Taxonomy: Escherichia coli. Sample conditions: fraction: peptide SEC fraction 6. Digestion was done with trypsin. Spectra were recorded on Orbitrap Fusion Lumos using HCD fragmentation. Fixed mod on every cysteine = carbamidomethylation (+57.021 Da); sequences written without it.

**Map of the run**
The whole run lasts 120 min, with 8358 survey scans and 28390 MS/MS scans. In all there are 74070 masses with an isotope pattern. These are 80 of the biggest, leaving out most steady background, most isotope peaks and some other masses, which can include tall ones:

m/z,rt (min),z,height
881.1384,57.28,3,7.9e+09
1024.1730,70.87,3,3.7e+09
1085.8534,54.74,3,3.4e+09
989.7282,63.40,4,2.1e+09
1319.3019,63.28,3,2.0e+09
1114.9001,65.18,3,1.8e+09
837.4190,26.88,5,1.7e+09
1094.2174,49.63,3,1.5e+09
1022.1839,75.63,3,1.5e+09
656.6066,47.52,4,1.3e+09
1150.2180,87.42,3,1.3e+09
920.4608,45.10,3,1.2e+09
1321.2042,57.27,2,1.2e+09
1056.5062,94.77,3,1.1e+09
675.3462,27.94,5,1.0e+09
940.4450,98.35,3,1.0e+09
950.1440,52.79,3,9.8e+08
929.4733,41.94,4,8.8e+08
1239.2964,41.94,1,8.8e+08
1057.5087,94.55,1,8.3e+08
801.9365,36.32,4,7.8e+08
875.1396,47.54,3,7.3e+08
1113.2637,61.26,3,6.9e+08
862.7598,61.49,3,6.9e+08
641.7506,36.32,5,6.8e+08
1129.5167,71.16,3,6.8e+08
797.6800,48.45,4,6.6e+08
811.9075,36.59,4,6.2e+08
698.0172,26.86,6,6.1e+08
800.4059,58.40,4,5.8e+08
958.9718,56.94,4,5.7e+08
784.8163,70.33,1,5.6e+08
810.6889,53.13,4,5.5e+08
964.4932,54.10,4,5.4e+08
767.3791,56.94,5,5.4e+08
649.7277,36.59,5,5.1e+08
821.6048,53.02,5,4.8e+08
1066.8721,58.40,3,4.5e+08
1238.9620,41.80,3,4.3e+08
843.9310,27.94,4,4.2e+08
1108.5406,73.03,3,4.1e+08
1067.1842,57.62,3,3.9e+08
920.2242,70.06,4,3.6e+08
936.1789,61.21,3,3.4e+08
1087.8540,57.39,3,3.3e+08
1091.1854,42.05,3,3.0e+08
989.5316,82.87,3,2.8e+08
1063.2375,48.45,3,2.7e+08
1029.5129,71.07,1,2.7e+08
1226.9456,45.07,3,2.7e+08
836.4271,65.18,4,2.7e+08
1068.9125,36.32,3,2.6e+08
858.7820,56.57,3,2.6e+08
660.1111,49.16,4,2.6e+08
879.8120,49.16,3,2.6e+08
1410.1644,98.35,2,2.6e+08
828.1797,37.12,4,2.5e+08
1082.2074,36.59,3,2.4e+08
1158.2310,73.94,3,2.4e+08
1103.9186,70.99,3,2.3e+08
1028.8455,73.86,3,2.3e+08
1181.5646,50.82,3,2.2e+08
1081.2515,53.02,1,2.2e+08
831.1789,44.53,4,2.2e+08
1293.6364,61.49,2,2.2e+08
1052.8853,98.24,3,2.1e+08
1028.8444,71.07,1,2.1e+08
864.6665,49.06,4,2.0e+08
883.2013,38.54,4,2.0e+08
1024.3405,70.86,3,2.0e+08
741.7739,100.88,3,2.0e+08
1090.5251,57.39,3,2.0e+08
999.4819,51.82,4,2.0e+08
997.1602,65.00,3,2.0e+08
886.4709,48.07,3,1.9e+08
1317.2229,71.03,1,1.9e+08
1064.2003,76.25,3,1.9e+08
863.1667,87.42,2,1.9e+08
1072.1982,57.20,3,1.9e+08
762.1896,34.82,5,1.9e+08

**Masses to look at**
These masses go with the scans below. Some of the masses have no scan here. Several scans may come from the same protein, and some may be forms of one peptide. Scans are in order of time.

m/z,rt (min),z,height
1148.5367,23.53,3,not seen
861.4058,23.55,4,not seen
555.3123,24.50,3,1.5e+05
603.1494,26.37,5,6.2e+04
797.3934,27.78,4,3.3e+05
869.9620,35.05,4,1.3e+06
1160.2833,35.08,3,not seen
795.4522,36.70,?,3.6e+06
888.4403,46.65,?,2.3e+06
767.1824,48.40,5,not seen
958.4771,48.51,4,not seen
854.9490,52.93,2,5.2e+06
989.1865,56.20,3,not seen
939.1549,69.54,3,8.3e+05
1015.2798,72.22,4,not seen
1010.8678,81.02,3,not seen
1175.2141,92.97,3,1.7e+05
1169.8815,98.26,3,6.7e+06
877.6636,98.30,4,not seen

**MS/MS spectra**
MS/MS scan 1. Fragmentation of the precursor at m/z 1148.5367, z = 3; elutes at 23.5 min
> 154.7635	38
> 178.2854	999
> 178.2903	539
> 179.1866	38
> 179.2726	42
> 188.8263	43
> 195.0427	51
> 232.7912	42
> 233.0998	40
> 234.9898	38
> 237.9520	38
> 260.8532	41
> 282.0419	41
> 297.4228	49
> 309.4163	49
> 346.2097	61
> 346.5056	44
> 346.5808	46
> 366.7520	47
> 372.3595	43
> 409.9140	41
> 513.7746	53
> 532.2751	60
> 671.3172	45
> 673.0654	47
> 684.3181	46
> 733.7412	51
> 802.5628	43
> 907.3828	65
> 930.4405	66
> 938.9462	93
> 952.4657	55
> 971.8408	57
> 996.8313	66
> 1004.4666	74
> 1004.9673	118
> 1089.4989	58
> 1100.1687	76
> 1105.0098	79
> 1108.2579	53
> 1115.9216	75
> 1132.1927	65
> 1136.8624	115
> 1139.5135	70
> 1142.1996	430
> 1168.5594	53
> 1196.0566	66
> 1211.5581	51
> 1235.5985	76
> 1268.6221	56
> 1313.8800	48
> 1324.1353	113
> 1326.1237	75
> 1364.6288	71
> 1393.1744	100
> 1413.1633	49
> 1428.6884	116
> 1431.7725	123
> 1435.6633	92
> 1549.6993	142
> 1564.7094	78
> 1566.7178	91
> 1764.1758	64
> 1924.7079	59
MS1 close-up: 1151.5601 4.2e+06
Identified fragments: 346.21 y3 +AQK, 532.28 y5 +AD, 907.38 y8 +DME, 1235.60 y11 +SLK, 1364.63 y12 +E, 1435.66 y13 +A, 1566.72 y14 +M, 1089.50 y20^2, 1324.14 y24^2, 1564.71 b14, 938.95 b17^2 +VNV, 1004.47 b18^2 +M, 1268.62 b23^2, 1326.12 b24^2 +D, 1549.70 y14-NH3, 930.44 b17-NH3^2, 1139.51 b21-NH3^2, 1196.06 b22-NH3^2, 1142.20 precursor-H2O^3, 1004.97 b18^2 isotope
ID: ENSQEAHEAIRPSDVNVMAESLKDMEADAQK selected as M+1
Assignment confidence: high
Alternatives: none close
Protein: DNA topoisomerase 1 (topA, P06612)

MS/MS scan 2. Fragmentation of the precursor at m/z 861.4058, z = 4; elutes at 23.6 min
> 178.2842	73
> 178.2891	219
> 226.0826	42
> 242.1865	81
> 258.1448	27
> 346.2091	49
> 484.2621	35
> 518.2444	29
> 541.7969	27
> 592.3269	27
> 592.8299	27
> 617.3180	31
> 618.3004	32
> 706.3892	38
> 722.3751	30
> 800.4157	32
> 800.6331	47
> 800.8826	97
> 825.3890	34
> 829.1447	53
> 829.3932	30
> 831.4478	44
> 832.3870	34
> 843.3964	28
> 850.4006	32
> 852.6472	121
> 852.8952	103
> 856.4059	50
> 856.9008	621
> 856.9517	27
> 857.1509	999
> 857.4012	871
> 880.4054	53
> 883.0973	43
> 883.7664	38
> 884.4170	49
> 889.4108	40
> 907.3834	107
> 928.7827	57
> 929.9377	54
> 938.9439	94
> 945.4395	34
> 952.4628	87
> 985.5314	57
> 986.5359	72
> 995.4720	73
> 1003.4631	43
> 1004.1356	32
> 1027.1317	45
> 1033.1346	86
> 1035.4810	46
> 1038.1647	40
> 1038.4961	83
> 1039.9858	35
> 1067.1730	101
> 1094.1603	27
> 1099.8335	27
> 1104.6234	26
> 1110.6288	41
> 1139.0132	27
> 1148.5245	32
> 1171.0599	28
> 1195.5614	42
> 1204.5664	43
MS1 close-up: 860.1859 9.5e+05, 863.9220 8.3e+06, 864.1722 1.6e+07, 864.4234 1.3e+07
Identified fragments: 346.21 y3 +AQK, 907.38 y8, 1035.48 y9 +K, 518.24 y9^2, 618.30 y11^2 +SL, 883.10 y24^3, 928.78 y25^3 +H, 952.46 y26^3 +A, 995.47 y27^3 +E, 1038.16 y28^3 +Q, 1067.17 y29^3 +S, 800.63 y29^4, 829.14 y30^4 +N, 832.39 b15^2, 889.41 b16^2 +N, 938.94 b17^2 +V, 1039.99 b19^2 +MA, 1204.57 b22^2 +ESL, 884.42 b24^3 +KD, 1033.13 b28^3, 258.14 y2-NH3, 226.08 b2-H2O, 880.41 b16-H2O^2, 929.94 b17-H2O^2, 1139.01 b21-H2O^2, 1195.56 b22-H2O^2, 856.90 precursor-H2O^4, 857.15 precursor-NH3^4, 242.19 int LK, 800.88 y29^4 isotope, 829.39 y30^4 isotope, 857.40 precursor-NH3^4 isotope, 1038.50 y28^3 isotope
ID: ENSQEAHEAIRPSDVNVMAESLKDMEADAQK
Assignment confidence: very high
Alternatives: none close
Protein: DNA topoisomerase 1 (topA, P06612)

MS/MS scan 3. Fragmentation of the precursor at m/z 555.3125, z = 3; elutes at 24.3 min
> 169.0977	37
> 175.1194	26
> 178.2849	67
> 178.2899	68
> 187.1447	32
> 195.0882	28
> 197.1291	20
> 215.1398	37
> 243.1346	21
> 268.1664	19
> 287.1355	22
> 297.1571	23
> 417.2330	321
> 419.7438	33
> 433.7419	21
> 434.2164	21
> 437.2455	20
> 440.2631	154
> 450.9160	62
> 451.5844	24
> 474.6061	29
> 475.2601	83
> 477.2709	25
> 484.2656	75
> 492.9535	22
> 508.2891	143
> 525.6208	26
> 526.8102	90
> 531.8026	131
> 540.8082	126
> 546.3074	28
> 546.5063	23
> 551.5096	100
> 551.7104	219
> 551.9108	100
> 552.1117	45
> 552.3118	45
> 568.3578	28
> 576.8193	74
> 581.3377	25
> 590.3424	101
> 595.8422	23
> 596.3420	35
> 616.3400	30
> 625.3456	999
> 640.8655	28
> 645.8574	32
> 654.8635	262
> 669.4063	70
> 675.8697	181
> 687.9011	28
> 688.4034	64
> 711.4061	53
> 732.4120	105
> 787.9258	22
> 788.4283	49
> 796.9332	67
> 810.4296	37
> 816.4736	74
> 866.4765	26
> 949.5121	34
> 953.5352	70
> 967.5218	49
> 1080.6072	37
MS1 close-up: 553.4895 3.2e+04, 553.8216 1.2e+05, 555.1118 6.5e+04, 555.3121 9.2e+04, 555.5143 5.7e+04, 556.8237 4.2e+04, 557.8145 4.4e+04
Identified fragments: none
ID: no reliable match

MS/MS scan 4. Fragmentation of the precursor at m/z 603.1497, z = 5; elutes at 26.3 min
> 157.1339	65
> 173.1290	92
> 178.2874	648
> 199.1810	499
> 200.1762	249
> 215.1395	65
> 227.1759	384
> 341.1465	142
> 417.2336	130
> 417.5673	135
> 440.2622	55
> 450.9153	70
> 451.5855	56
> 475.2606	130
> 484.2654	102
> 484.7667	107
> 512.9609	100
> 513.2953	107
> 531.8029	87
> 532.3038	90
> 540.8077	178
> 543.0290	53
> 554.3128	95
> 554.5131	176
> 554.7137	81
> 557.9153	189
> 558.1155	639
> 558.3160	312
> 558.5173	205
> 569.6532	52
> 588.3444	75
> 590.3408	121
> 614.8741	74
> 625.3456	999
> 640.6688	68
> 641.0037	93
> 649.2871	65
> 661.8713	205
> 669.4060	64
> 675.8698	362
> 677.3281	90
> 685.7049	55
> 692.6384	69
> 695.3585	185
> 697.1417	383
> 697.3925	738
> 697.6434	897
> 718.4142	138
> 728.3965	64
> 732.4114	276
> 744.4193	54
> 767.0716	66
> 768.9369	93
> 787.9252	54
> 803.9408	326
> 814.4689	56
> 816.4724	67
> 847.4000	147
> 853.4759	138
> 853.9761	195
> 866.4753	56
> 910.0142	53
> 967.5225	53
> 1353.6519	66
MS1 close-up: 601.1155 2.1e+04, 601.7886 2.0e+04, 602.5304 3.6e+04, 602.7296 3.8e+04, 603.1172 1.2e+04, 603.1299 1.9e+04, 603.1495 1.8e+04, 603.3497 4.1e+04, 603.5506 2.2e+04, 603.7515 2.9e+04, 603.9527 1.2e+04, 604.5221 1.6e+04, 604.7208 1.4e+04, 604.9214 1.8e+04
Identified fragments: 440.26 y4, 669.41 y6 +TK, 816.47 y7 +F, 625.35 y11^2, 417.23 y11^3, 675.87 y12^2 +T, 450.92 y12^3, 732.41 y13^2 +L, 803.94 y14^2 +E[Methyl], 853.48 y15^2 +V, 910.01 y16^2 +L, 557.92 y26^5, 227.18 b2 +IL, 588.34 b12-H2O^2, 199.18 a2, 417.57 y11^3 isotope, 853.98 y15^2 isotope
ID: ILPAVNKGDALTLVE[Methyl]LTPAQHFTKPPAR
Assignment confidence: low
Alternatives: none close
Protein: DNA topoisomerase 1 (topA, P06612), if the peptide is right

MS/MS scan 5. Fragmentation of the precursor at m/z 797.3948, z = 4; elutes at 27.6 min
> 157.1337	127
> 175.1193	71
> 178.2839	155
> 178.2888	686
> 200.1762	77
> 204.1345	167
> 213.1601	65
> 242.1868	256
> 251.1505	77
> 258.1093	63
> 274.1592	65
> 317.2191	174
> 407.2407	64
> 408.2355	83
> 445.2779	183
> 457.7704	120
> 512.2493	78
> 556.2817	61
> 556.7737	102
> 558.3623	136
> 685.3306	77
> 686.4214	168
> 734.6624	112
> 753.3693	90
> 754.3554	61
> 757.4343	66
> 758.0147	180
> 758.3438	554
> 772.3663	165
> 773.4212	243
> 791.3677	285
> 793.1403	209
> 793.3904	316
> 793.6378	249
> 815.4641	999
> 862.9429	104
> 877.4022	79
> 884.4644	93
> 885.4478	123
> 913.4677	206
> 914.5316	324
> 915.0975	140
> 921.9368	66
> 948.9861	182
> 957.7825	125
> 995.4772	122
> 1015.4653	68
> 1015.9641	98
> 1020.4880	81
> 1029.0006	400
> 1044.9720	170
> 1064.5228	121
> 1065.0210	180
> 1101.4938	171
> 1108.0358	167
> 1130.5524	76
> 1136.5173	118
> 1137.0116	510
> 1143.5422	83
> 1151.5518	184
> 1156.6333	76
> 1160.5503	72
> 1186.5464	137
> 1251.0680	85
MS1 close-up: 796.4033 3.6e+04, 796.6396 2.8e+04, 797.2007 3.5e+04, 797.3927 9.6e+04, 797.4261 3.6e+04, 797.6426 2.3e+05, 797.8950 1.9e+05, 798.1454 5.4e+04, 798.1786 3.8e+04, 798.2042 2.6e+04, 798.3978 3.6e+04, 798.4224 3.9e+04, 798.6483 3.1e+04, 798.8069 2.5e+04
Identified fragments: 204.13 y2 +GK, 317.22 y3 +L, 445.28 y4 +Q, 558.36 y5 +I, 686.42 y6 +Q, 815.46 y7 +E, 408.24 y7^2, 914.53 y8 +V, 457.77 y8^2, 1156.63 y11 +GNA, 862.94 y16^2, 913.47 y17^2 +T, 948.99 y18^2 +A, 1029.00 y19^2 +C, 1064.52 y20^2 +A, 1108.04 y21^2 +S, 1151.55 y22^2 +S, 251.15 b2 +IH, 407.24 b4 +GV, 685.33 b6 +N[Deamidated]Y, 772.37 b7 +S, 885.45 b8 +I, 1130.55 b11 +SSA, 1015.96 b19^2, 1101.49 b21^2 +GN, 734.66 b21^3, 1137.01 b22^2 +A, 758.34 b22^3, 1186.55 b23^2 +V, 791.37 b23^3, 1251.07 b24^2 +E, 1020.49 y19-NH3^2, 754.36 b7-H2O, 556.77 b11-H2O^2, 793.14 precursor-NH3^4, 258.11 int EQ, 793.39 precursor-NH3^4 isotope, 793.64 precursor-NH3^4 2nd isotope, 1065.02 y20^2 isotope
ID: IHGVN[Deamidated]YSISSACATSAHCIGNAVEQIQLGK
Assignment confidence: high
Alternatives: none close
Protein: 3-oxoacyl-[acyl-carrier-protein] synthase 1 (fabB, P0A953)

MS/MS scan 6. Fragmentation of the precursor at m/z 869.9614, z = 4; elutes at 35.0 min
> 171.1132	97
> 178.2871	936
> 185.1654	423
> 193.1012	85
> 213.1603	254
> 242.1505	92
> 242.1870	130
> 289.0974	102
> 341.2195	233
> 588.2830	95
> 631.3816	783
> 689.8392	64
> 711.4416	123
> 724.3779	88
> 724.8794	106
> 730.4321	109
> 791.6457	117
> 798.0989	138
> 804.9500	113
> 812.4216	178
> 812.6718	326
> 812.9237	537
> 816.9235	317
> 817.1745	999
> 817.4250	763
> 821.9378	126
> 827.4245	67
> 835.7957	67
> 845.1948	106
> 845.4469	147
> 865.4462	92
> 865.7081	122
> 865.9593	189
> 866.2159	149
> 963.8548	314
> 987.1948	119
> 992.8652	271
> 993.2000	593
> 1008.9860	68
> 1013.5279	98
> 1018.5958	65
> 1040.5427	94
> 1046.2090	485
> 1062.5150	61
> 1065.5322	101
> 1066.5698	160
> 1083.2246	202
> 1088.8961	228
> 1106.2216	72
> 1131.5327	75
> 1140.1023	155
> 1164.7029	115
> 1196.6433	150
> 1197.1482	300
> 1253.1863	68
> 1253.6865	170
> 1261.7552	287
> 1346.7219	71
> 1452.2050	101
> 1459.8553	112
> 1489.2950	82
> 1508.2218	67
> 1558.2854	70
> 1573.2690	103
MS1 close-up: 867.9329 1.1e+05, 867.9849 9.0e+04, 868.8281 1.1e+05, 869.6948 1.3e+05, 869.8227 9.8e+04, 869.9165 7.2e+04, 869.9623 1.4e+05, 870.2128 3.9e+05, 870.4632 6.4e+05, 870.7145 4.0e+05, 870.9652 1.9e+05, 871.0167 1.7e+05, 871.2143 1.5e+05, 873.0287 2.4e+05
Identified fragments: 711.44 y7, 1164.70 y11, 1261.76 y12 +P, 631.38 y12^2, 1459.86 y14 +PT, 730.43 y14^2, 1066.57 y20^2, 1140.10 y21^2 +F, 1196.64 y22^2 +L, 798.10 y22^3, 1253.19 y23^2 +I, 835.80 y23^3, 963.85 y26^3 +PTW, 992.87 y27^3 +S, 1046.21 y28^3 +C, 1088.90 y29^3 +Q, 816.92 y29^4, 845.19 y30^4 +L, 213.16 b2 +VL, 341.22 b3 +Q, 588.28 b5 +CS, 185.17 a2, 865.71 precursor-NH3^4, 817.17 y29^4 isotope, 817.43 y29^4 2nd isotope, 845.45 y30^4 isotope, 865.96 precursor-NH3^4 isotope, 866.22 precursor-NH3^4 2nd isotope, 993.20 y27^3 isotope, 1197.15 y22^2 isotope, 1253.69 y23^2 isotope
ID: VLQCSPTWILFGDEDKQPTPPVEKPVALSPK
Assignment confidence: high
Alternatives: none close
Protein: HTH-type transcriptional regulator DicA (dicA, P06966)

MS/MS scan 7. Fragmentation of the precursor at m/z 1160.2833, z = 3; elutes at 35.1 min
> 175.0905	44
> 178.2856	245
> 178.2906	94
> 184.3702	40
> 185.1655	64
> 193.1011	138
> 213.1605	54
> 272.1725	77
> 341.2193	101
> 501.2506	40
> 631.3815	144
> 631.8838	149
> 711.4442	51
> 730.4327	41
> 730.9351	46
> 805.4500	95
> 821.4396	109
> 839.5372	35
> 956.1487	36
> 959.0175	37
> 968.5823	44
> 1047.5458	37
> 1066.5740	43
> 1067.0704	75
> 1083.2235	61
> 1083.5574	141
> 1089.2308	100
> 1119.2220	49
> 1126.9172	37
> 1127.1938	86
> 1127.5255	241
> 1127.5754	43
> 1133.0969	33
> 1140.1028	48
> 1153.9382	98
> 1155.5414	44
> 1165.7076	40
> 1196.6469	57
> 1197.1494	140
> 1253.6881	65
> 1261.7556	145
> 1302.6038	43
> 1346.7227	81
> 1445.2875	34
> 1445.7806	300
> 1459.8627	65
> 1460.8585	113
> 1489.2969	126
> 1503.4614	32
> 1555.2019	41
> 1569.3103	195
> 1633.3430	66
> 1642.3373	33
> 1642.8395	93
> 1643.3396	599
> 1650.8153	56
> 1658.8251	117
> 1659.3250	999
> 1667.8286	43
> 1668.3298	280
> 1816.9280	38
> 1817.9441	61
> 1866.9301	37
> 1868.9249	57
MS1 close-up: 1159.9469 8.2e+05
Identified fragments: 711.44 y7, 839.54 y8 +K, 968.58 y9 +E, 1261.76 y12 +PPV, 631.38 y12^2, 1459.86 y14 +PT, 730.43 y14^2, 1067.07 y20^2, 1197.15 y22^2 +LF, 1253.69 y23^2 +I, 1346.72 y24^2 +W, 1445.78 y26^2 +PT, 1489.30 y27^2 +S, 1569.31 y28^2 +C, 1633.34 y29^2 +Q, 1089.23 y29^3, 1126.92 y30^3 +L, 213.16 b2 +VL, 341.22 b3 +Q, 501.25 b4 +C, 185.17 a2, 1153.94 precursor-H2O^3, 631.88 y12^2 isotope, 730.94 y14^2 isotope, 1460.86 y14 isotope
ID: VLQCSPTWILFGDEDKQ[Deamidated]PTPPVEKPVALSPK selected as M+1
Assignment confidence: low
Alternatives: VLQCSPTWILFGDEDKQPTPPVEKPVALSPK selected as M+2 - very low
Either deamidation, or the instrument picked a heavier isotope.
Protein: HTH-type transcriptional regulator DicA (dicA, P06966)

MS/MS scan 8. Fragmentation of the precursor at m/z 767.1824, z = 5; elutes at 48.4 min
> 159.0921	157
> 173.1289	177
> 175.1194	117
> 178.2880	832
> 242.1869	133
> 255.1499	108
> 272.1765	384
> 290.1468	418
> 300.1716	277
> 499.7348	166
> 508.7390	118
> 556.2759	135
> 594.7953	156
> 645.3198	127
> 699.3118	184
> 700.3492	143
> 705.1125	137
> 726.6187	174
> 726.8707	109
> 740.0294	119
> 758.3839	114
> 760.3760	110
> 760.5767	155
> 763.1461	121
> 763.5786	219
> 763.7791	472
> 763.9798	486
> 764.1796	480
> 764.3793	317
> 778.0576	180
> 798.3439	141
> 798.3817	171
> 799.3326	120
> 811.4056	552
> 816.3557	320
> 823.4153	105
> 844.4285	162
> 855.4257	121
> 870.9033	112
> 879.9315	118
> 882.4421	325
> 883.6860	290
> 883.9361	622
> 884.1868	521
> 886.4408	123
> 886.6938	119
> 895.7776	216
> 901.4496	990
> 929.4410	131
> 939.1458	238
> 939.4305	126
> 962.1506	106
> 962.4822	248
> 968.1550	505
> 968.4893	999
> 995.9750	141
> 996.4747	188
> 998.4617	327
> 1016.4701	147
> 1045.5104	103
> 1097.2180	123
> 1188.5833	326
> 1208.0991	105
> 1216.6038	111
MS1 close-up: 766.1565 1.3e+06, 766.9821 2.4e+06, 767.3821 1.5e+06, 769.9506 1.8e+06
Identified fragments: 175.12 y1 +R, 290.15 y2 +D, 699.31 y5 +FFD, 798.38 y6 +V, 1188.58 y10, 594.80 y10^2, 645.32 y11^2 +T, 870.90 y15^2, 939.43 y16^2 +H, 995.98 y17^2 +L, 1045.51 y18^2 +V, 740.03 y19^3 +Q, 1216.60 y21^2 +TL, 811.41 y21^3, 844.43 y22^3 +V, 882.44 y23^3 +N, 901.45 y24^3 +G, 939.15 y25^3 +I, 968.16 y26^3 +S, 300.17 b2 +WL, 816.36 b7, 929.44 b8 +I, 1016.47 b9 +S, 1208.10 y21-NH3^2, 798.34 b7-H2O, 799.33 b7-NH3, 998.46 b9-H2O, 272.18 a2, 763.58 precursor-NH3^5, 159.09 imm. W, 763.78 precursor-NH3^5 isotope, 763.98 precursor-NH3^5 2nd isotope, 764.18 precursor-NH3^5 3rd isotope, 968.49 y26^3 isotope, 996.47 y17^2 isotope
ID: WLNEGDTISIGNVTLQVLHCPGHTPGHVVFFDDR selected as M+1
Assignment confidence: high
Alternatives: none close
Protein: Hydroxyacylglutathione hydrolase GloC (gloC, P75849)

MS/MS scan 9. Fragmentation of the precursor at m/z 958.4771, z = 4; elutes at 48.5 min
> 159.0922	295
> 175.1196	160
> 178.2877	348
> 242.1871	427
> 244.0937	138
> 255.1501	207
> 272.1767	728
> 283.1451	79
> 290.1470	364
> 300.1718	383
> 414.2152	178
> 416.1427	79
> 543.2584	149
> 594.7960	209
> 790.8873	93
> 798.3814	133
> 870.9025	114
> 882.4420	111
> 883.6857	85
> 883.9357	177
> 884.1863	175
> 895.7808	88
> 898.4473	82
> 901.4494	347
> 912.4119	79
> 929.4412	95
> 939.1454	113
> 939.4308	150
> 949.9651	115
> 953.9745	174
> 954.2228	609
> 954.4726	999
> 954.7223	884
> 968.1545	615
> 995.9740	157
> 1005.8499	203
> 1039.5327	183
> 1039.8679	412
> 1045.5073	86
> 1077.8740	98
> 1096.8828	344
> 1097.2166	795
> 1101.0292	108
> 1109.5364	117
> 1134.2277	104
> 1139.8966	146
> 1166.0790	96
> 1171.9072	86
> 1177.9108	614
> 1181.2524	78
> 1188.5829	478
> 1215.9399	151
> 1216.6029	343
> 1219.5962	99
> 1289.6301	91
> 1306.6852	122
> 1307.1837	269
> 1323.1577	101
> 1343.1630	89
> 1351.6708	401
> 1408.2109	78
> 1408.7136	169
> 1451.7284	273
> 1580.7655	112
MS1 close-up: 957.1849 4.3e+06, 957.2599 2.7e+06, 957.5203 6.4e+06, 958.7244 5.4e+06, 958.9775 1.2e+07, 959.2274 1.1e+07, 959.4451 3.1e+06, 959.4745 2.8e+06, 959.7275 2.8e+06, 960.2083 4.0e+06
Identified fragments: 175.12 y1 +R, 290.15 y2 +D, 798.38 y6, 1188.58 y10, 594.80 y10^2, 1289.63 y11 +T, 1580.77 y14 +PGH, 790.89 y14^2, 870.90 y15^2 +C, 939.43 y16^2 +H, 995.97 y17^2 +L, 1045.51 y18^2 +V, 1109.54 y19^2 +Q, 1166.08 y20^2 +L, 1216.60 y21^2 +T, 1323.16 y23^2 +NV, 882.44 y23^3, 1351.67 y24^2 +G, 901.45 y24^3, 1408.21 y25^2 +I, 939.15 y25^3, 1451.73 y26^2 +S, 968.15 y26^3, 1005.85 y27^3 +I, 1039.53 y28^3 +T, 1077.87 y29^3 +D, 1096.88 y30^3 +G, 1139.90 y31^3 +E, 1177.91 y32^3 +N, 883.69 y32^4, 300.17 b2 +WL, 414.22 b3 +N, 543.26 b4 +E, 929.44 b8, 1181.25 b32^3, 1219.60 b33^3 +D, 1101.03 y19-NH3^2, 1343.16 y24-NH3^2, 912.41 b8-NH3, 272.18 a2, 953.97 precursor-H2O^4, 954.22 precursor-NH3^4, 244.09 int NE, 416.14 int NEGD, 159.09 imm. W, 883.94 y32^4 isotope, 884.19 y32^4 2nd isotope, 954.47 precursor-NH3^4 isotope, 954.72 precursor-NH3^4 2nd isotope, 1039.87 y28^3 isotope, 1097.22 y30^3 isotope, 1408.71 y25^2 isotope
ID: WLNEGDTISIGNVTLQVLHCPGHTPGHVVFFDDR
Assignment confidence: very high
Alternatives: none close
Protein: Hydroxyacylglutathione hydrolase GloC (gloC, P75849)

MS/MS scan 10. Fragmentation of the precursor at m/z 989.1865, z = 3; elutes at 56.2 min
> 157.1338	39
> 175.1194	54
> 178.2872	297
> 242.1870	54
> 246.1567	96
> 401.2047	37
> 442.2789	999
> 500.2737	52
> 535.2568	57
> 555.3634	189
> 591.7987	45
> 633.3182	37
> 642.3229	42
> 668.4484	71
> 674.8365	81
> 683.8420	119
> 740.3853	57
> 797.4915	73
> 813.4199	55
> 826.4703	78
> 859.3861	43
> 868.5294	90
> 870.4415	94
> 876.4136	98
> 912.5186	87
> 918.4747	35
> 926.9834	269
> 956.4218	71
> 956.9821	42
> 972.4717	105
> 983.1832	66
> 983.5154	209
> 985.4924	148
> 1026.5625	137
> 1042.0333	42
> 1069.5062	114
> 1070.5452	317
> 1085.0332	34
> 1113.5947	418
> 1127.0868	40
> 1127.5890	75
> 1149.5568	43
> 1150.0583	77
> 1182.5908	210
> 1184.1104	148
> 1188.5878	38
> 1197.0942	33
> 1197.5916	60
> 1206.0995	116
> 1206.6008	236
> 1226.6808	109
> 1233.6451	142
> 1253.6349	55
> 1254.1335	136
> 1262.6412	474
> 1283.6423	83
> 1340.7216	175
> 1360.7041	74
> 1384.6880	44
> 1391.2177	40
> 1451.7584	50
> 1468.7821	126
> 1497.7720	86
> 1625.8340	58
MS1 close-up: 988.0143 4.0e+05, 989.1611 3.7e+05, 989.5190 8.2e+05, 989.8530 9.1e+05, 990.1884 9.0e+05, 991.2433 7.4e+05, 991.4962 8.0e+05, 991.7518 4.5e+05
Identified fragments: 175.12 y1 +R, 246.16 y2 +A, 442.28 y4 +PV, 555.36 y5 +L, 668.45 y6 +L, 797.49 y7 +E, 912.52 y8 +D, 1026.56 y9 +N, 1113.59 y10 +S, 1226.68 y11 +L, 1340.72 y12 +N, 1468.78 y13 +Q, 956.42 b9, 1069.51 b10 +L, 535.26 b10^2, 1182.59 b11 +L, 591.80 b11^2, 1283.64 b12 +T, 642.32 b12^2, 1384.69 b13 +T, 1497.77 b14 +L, 1625.83 b15 +Q, 813.42 b15^2, 870.44 b16^2 +N, 926.98 b17^2 +L, 1085.03 b20^2 +SND, 1149.56 b21^2 +E, 1206.10 b22^2 +L, 1262.64 b23^2 +L, 1360.70 b25^2 +PV, 1451.76 y13-NH3, 633.32 b12-H2O^2, 683.84 b13-H2O^2, 740.39 b14-H2O^2, 918.47 b17-NH3^2, 1197.09 b22-H2O^2, 1197.59 b22-NH3^2, 1253.63 b23-H2O^2, 1254.13 b23-NH3^2, 983.18 precursor-H2O^3, 983.52 precursor-NH3^3, 1150.06 b21^2 isotope, 1206.60 b22^2 isotope
ID: AGNDANRQELLTTLQNLSNDELLPVAR
Assignment confidence: very high
Alternatives: none close
Protein: Phosphoenolpyruvate carboxylase (ppc, Q8X743)

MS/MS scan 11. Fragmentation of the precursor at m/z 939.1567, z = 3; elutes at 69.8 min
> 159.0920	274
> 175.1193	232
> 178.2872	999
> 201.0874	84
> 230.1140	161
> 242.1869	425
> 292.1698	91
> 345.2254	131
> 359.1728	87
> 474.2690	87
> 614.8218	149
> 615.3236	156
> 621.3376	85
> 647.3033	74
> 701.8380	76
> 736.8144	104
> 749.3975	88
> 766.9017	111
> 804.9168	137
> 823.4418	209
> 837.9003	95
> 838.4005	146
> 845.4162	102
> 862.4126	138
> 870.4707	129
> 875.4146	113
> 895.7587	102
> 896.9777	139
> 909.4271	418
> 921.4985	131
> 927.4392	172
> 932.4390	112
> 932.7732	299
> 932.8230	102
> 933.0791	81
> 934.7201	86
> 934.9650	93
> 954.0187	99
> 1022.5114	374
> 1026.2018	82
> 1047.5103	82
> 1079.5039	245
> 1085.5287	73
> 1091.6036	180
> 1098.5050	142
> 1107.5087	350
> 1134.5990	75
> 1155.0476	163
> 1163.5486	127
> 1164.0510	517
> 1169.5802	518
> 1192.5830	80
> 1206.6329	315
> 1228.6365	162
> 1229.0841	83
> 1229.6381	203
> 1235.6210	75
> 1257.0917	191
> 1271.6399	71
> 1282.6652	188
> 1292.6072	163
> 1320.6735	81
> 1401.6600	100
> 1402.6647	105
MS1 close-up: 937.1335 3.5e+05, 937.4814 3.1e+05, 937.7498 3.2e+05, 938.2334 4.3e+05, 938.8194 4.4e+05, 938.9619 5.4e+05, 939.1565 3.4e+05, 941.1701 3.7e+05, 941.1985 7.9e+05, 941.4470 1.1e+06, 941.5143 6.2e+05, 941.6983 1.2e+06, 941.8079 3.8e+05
Identified fragments: 175.12 y1 +R, 345.23 y3 +AV, 474.27 y4 +E, 621.34 y5 +F, 749.40 y6 +Q, 909.43 y7 +C, 1022.51 y8 +L, 1169.58 y9 +F, 1282.67 y10 +L, 804.92 y13^2 +PTQ, 921.50 b10, 1091.60 b12 +GI, 1206.63 b13 +D, 766.90 b16^2 +PTQ, 823.44 b17^2 +L, 896.98 b18^2 +F, 1235.62 b23^2, 1320.67 b25^2 +AV, 932.82 precursor-H2O^3
ID: MIGAGAHLAVGIDPTQLFLCQFEAVR selected as M+1
Assignment confidence: high
Alternatives: none close
Protein: tRNA U34 carboxymethyltransferase (cmoB, P76291)

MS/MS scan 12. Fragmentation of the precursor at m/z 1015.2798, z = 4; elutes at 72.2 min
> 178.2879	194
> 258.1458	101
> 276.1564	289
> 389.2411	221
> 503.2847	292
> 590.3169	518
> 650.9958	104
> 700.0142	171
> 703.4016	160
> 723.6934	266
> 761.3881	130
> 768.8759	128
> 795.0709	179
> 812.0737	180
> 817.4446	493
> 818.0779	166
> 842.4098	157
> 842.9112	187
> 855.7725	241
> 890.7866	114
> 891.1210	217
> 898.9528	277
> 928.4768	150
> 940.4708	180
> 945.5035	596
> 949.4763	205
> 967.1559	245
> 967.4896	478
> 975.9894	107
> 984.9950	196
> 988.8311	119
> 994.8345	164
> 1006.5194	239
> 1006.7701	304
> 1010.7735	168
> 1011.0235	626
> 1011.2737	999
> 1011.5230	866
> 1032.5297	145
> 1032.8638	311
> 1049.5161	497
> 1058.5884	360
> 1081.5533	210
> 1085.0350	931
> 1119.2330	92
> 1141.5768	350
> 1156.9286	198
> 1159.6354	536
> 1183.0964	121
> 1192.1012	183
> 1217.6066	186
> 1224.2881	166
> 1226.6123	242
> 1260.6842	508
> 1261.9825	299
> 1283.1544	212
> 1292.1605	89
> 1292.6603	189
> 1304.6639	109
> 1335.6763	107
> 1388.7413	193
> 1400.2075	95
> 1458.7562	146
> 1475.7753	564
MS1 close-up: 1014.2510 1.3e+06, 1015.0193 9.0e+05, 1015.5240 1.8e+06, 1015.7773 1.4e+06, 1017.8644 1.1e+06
Identified fragments: 276.16 y2 +EK, 389.24 y3 +L, 503.28 y4 +N, 590.32 y5 +S, 703.40 y6 +L, 817.44 y7 +N, 945.50 y8 +Q, 1058.59 y9 +L, 1159.64 y10 +T, 1260.68 y11 +T, 1388.74 y12 +Q, 1475.78 y13 +S, 768.88 b14^2, 842.41 b15^2 +F, 898.95 b16^2 +L, 949.48 b17^2 +T, 985.00 b18^2 +A, 1049.52 b19^2 +E, 700.01 b19^3, 1085.04 b20^2 +A, 723.69 b20^3, 1141.58 b21^2 +L, 761.39 b21^3, 1192.10 b22^2 +T, 795.07 b22^3, 1292.16 b24^2 +SI, 1335.68 b25^2 +S, 890.79 b25^3, 967.16 b27^3 +QT, 1119.23 b31^3, 1156.93 b32^3 +L, 1304.66 b36^3, 258.15 y2-H2O, 928.48 y8-NH3, 1458.76 y13-NH3, 940.47 b17-H2O^2, 975.99 b18-H2O^2, 1183.10 b22-H2O^2, 1226.61 b23-H2O^2, 1283.15 b24-H2O^2, 1010.77 precursor-H2O^4, 1011.02 precursor-NH3^4, 842.91 b15^2 isotope, 891.12 b25^3 isotope, 967.49 b27^3 isotope, 1011.27 precursor-NH3^4 isotope, 1011.52 precursor-NH3^4 2nd isotope, 1292.66 b24^2 isotope
ID: LSACHNVLFTGHQAFLTAEALTSISQTTLQNLSNLEK
Assignment confidence: very high
Alternatives: none close
Protein: D-lactate dehydrogenase (ldhA, P52643)

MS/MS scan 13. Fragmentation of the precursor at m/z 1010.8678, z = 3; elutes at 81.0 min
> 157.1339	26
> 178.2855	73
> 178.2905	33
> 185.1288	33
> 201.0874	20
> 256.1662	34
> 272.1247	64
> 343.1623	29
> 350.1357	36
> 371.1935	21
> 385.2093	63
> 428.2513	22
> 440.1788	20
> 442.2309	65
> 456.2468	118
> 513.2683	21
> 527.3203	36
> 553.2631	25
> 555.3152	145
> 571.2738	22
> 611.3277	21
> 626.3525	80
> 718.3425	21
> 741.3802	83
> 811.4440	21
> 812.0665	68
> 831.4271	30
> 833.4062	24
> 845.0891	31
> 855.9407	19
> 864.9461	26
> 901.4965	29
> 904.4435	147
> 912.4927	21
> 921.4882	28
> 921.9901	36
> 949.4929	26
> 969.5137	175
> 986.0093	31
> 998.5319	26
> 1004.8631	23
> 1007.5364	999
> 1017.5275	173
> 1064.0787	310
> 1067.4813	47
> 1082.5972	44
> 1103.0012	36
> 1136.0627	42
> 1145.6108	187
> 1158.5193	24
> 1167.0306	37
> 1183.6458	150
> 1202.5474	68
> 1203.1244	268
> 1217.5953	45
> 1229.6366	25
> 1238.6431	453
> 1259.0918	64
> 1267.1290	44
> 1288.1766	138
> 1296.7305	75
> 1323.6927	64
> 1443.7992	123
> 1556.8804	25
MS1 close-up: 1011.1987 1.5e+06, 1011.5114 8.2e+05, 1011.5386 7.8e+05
Identified fragments: 611.33 y5, 811.44 y7 +TV, 912.49 y8 +T, 969.51 y9 +G, 1082.60 y10 +I, 1183.65 y11 +T, 1296.73 y12 +I, 1443.80 y13 +F, 1556.88 y14 +I, 901.50 y17^2 +GST, 1007.54 y19^2 +PD, 1064.08 y20^2 +I, 1145.61 y21^2 +Y, 1203.12 y22^2 +D, 1238.64 y23^2 +A, 1288.18 y24^2 +V, 1323.69 y25^2 +A, 949.49 y27^3 +AE, 185.13 b2 +AI, 256.17 b3 +A, 385.21 b4 +E, 456.25 b5 +A, 555.32 b6 +V, 626.35 b7 +A, 741.38 b8 +D, 904.44 b9 +Y, 1017.53 b10 +I, 998.53 y19-H2O^2, 1229.64 y23-H2O^2, 157.13 a2, 428.25 a5, 527.32 a6, 1004.86 precursor-H2O^3, 201.09 int AE, 272.12 int AEA, 350.14 int ADY, 371.19 int AEAV, 571.27 int PDGSTI
ID: AIAEAVADYIPDGSTIFITIGTTVEHVAR
Assignment confidence: very high
Alternatives: none close
Protein: HTH-type transcriptional repressor CsqR (csqR, P32144)

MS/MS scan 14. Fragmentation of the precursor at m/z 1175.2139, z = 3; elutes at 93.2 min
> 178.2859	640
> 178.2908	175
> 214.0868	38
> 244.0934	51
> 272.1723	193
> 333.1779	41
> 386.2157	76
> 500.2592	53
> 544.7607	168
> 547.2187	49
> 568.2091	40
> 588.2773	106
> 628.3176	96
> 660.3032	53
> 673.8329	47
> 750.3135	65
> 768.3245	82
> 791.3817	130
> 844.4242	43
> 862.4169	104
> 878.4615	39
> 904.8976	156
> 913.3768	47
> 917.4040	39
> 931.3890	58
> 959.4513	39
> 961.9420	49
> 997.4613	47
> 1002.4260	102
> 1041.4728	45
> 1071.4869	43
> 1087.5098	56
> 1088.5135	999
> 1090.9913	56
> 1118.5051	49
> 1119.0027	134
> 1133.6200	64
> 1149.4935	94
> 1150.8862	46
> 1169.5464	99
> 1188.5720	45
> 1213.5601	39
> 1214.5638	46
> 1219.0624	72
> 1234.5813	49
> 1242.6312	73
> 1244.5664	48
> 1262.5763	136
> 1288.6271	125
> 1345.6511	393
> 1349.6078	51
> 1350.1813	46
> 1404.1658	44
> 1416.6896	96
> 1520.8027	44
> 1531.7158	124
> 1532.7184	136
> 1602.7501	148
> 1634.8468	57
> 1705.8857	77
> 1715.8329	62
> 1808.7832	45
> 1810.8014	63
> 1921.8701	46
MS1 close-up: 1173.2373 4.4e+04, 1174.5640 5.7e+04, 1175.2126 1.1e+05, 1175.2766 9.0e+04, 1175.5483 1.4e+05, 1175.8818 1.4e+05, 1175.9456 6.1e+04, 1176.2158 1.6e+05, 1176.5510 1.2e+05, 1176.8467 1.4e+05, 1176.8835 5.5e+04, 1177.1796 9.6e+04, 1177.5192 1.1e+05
Identified fragments: 272.17 y2 +PR, 386.22 y3 +N, 500.26 y4 +N, 628.32 y5 +Q, 791.38 y6 +Y, 862.42 y7 +A, 1088.51 y9 +PE, 544.76 y9^2, 588.28 y10^2 +S, 1288.63 y11 +L, 1345.65 y12 +G, 1416.69 y13 +A, 1531.72 y14 +D, 1602.75 y15 +A, 1715.83 y16 +I, 568.21 b5, 768.32 b7 +SI, 931.39 b8 +Y, 1002.43 b9 +A, 1149.49 b10 +F, 1262.58 b11 +L, 1349.61 b12 +S, 1808.78 b16, 1921.87 b17 +I, 1071.49 y9-NH3, 750.31 b7-H2O, 913.38 b8-H2O, 1244.57 b11-H2O, 1234.58 a11, 1169.55 precursor-NH3^3, 244.09 int DAG, 1532.72 y14 isotope
ID: FM[Oxidation]SDASIYAFLSMEQAIADAGLSPEAYQNNPR
Assignment confidence: very high
Alternatives: none close
Protein: 3-oxoacyl-[acyl-carrier-protein] synthase 1 (fabB, P0A953)

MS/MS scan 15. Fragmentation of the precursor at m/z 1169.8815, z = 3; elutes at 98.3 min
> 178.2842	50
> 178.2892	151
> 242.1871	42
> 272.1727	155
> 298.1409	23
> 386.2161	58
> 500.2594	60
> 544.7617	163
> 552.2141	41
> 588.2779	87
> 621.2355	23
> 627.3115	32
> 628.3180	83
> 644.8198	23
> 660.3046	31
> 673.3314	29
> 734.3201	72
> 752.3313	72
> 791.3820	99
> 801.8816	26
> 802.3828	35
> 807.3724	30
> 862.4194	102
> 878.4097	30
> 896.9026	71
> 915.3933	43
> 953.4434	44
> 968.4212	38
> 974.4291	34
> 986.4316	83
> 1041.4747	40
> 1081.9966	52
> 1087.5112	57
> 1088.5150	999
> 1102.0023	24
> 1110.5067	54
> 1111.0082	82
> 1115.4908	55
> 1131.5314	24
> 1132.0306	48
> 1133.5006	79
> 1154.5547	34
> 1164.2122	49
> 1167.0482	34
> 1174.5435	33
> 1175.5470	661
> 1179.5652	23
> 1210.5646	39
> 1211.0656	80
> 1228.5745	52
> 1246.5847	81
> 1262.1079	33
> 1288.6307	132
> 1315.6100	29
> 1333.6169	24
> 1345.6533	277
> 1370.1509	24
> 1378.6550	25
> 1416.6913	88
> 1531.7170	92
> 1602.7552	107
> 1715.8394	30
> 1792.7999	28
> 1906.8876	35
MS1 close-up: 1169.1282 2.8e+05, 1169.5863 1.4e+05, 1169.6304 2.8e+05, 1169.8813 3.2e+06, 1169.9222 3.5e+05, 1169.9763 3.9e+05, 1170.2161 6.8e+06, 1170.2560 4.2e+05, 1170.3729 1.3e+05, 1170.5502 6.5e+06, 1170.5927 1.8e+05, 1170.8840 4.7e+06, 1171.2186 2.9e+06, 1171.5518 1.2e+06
Against scan 14, this peptide measures about 16.00 Da lighter. Shared peaks include scan 14's y9^2, y10^2, y11, y12, y13, y14, y15 and y16. Moved by the same mass: scan 14's b5 to 552.21, b7 to 752.33, b8 to 915.39, b9 to 986.43, b10 to 1133.50.
Identified fragments: 272.17 y2 +PR, 386.22 y3 +N, 500.26 y4 +N, 628.32 y5 +Q, 791.38 y6 +Y, 862.42 y7 +A, 1088.52 y9 +PE, 544.76 y9^2, 1175.55 y10 +S, 588.28 y10^2, 1288.63 y11 +L, 644.82 y11^2, 1345.65 y12 +G, 673.33 y12^2, 1416.69 y13 +A, 1531.72 y14 +D, 1602.76 y15 +A, 801.88 y15^2, 1715.84 y16 +I, 1131.53 y21^2, 1378.66 y25^2, 552.21 b5, 752.33 b7 +SI, 915.39 b8 +Y, 986.43 b9 +A, 1133.50 b10 +F, 1246.58 b11 +L, 1333.62 b12 +S, 1792.80 b16, 974.43 y8-NH3, 1179.57 y22-NH3^2, 1370.15 y25-NH3^2, 621.24 b6-H2O, 734.32 b7-H2O, 968.42 b9-H2O, 1115.49 b10-H2O, 1228.57 b11-H2O, 1315.61 b12-H2O, 1164.21 precursor-NH3^3, 298.14 int PEA, 802.38 y15^2 isotope, 1132.03 y21^2 isotope
ID: FMSDASIYAFLSMEQAIADAGLSPEAYQNNPR
Assignment confidence: very high
Alternatives: none close
Protein: 3-oxoacyl-[acyl-carrier-protein] synthase 1 (fabB, P0A953)

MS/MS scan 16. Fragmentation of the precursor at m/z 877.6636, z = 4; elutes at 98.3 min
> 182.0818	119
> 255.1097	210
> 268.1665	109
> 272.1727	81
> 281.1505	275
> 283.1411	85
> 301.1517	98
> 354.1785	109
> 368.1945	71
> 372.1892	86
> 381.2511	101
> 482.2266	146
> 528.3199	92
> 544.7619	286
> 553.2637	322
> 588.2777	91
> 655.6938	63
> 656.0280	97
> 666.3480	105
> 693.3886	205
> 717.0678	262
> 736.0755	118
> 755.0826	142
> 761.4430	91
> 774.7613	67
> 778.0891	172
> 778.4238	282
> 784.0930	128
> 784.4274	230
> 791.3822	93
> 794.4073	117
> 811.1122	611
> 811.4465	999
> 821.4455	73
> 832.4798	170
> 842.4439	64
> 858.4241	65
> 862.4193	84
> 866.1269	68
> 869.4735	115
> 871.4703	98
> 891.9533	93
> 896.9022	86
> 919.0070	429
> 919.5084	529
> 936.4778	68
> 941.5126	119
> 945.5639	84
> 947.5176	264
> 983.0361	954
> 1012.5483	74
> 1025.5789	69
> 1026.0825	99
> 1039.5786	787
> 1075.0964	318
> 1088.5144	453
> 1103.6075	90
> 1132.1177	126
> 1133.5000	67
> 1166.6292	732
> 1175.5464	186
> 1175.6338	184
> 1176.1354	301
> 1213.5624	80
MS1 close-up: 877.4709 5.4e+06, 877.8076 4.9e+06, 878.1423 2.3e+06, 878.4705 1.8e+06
The same neutral mass as scan 15, at another charge and at about the same time. Recurring here: that scan's b10, y2, y6, y7, y9, y9^2, y10 and y10^2.
Identified fragments: 272.17 y2 +PR, 791.38 y6, 862.42 y7 +A, 1088.51 y9 +PE, 544.76 y9^2, 1175.55 y10 +S, 588.28 y10^2, 858.42 y16^2, 1133.50 b10
ID: FMSDASIYAFLSMEQAIADAGLSPEAYQNNPR
Assignment confidence: low
Alternatives: none close
Protein: 3-oxoacyl-[acyl-carrier-protein] synthase 1 (fabB, P0A953), if the peptide is right

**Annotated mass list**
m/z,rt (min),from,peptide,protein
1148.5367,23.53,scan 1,ENSQEAHEAIRPSDVNVMAESLKDMEADAQK selected as M+1,topA
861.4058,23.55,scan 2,ENSQEAHEAIRPSDVNVMAESLKDMEADAQK,topA
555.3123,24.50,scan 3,no label,-
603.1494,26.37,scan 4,ILPAVNKGDALTLVE[Methyl]LTPAQHFTKPPAR (only a guess),"topA, if the peptide is right"
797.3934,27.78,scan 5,IHGVN[Deamidated]YSISSACATSAHCIGNAVEQIQLGK,fabB
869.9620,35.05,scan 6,VLQCSPTWILFGDEDKQPTPPVEKPVALSPK,dicA
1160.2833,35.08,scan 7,VLQCSPTWILFGDEDKQ[Deamidated]PTPPVEKPVALSPK selected as M+1 (uncertain),dicA
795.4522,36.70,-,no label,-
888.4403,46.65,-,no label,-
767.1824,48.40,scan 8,WLNEGDTISIGNVTLQVLHCPGHTPGHVVFFDDR selected as M+1,gloC
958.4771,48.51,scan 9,WLNEGDTISIGNVTLQVLHCPGHTPGHVVFFDDR,gloC
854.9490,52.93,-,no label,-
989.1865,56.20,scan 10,AGNDANRQELLTTLQNLSNDELLPVAR,ppc
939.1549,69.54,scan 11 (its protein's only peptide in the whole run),MIGAGAHLAVGIDPTQLFLCQFEAVR selected as M+1,cmoB (rests on one peptide)
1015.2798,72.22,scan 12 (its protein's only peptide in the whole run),LSACHNVLFTGHQAFLTAEALTSISQTTLQNLSNLEK,ldhA (rests on one peptide)
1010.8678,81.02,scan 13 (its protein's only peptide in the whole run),AIAEAVADYIPDGSTIFITIGTTVEHVAR,csqR (rests on one peptide)
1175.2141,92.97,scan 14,FM[Oxidation]SDASIYAFLSMEQAIADAGLSPEAYQNNPR,fabB
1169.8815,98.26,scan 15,FMSDASIYAFLSMEQAIADAGLSPEAYQNNPR,fabB
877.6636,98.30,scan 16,FMSDASIYAFLSMEQAIADAGLSPEAYQNNPR (uncertain),"fabB, if the peptide is right"

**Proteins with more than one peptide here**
- Scans 5, 14 and 15: 2 peptides of 3-oxoacyl-[acyl-carrier-protein] synthase 1 (fabB, P0A953). These scans cover residues 67-98 and 152-181 of its 406 residues. Scan 16 may belong here too.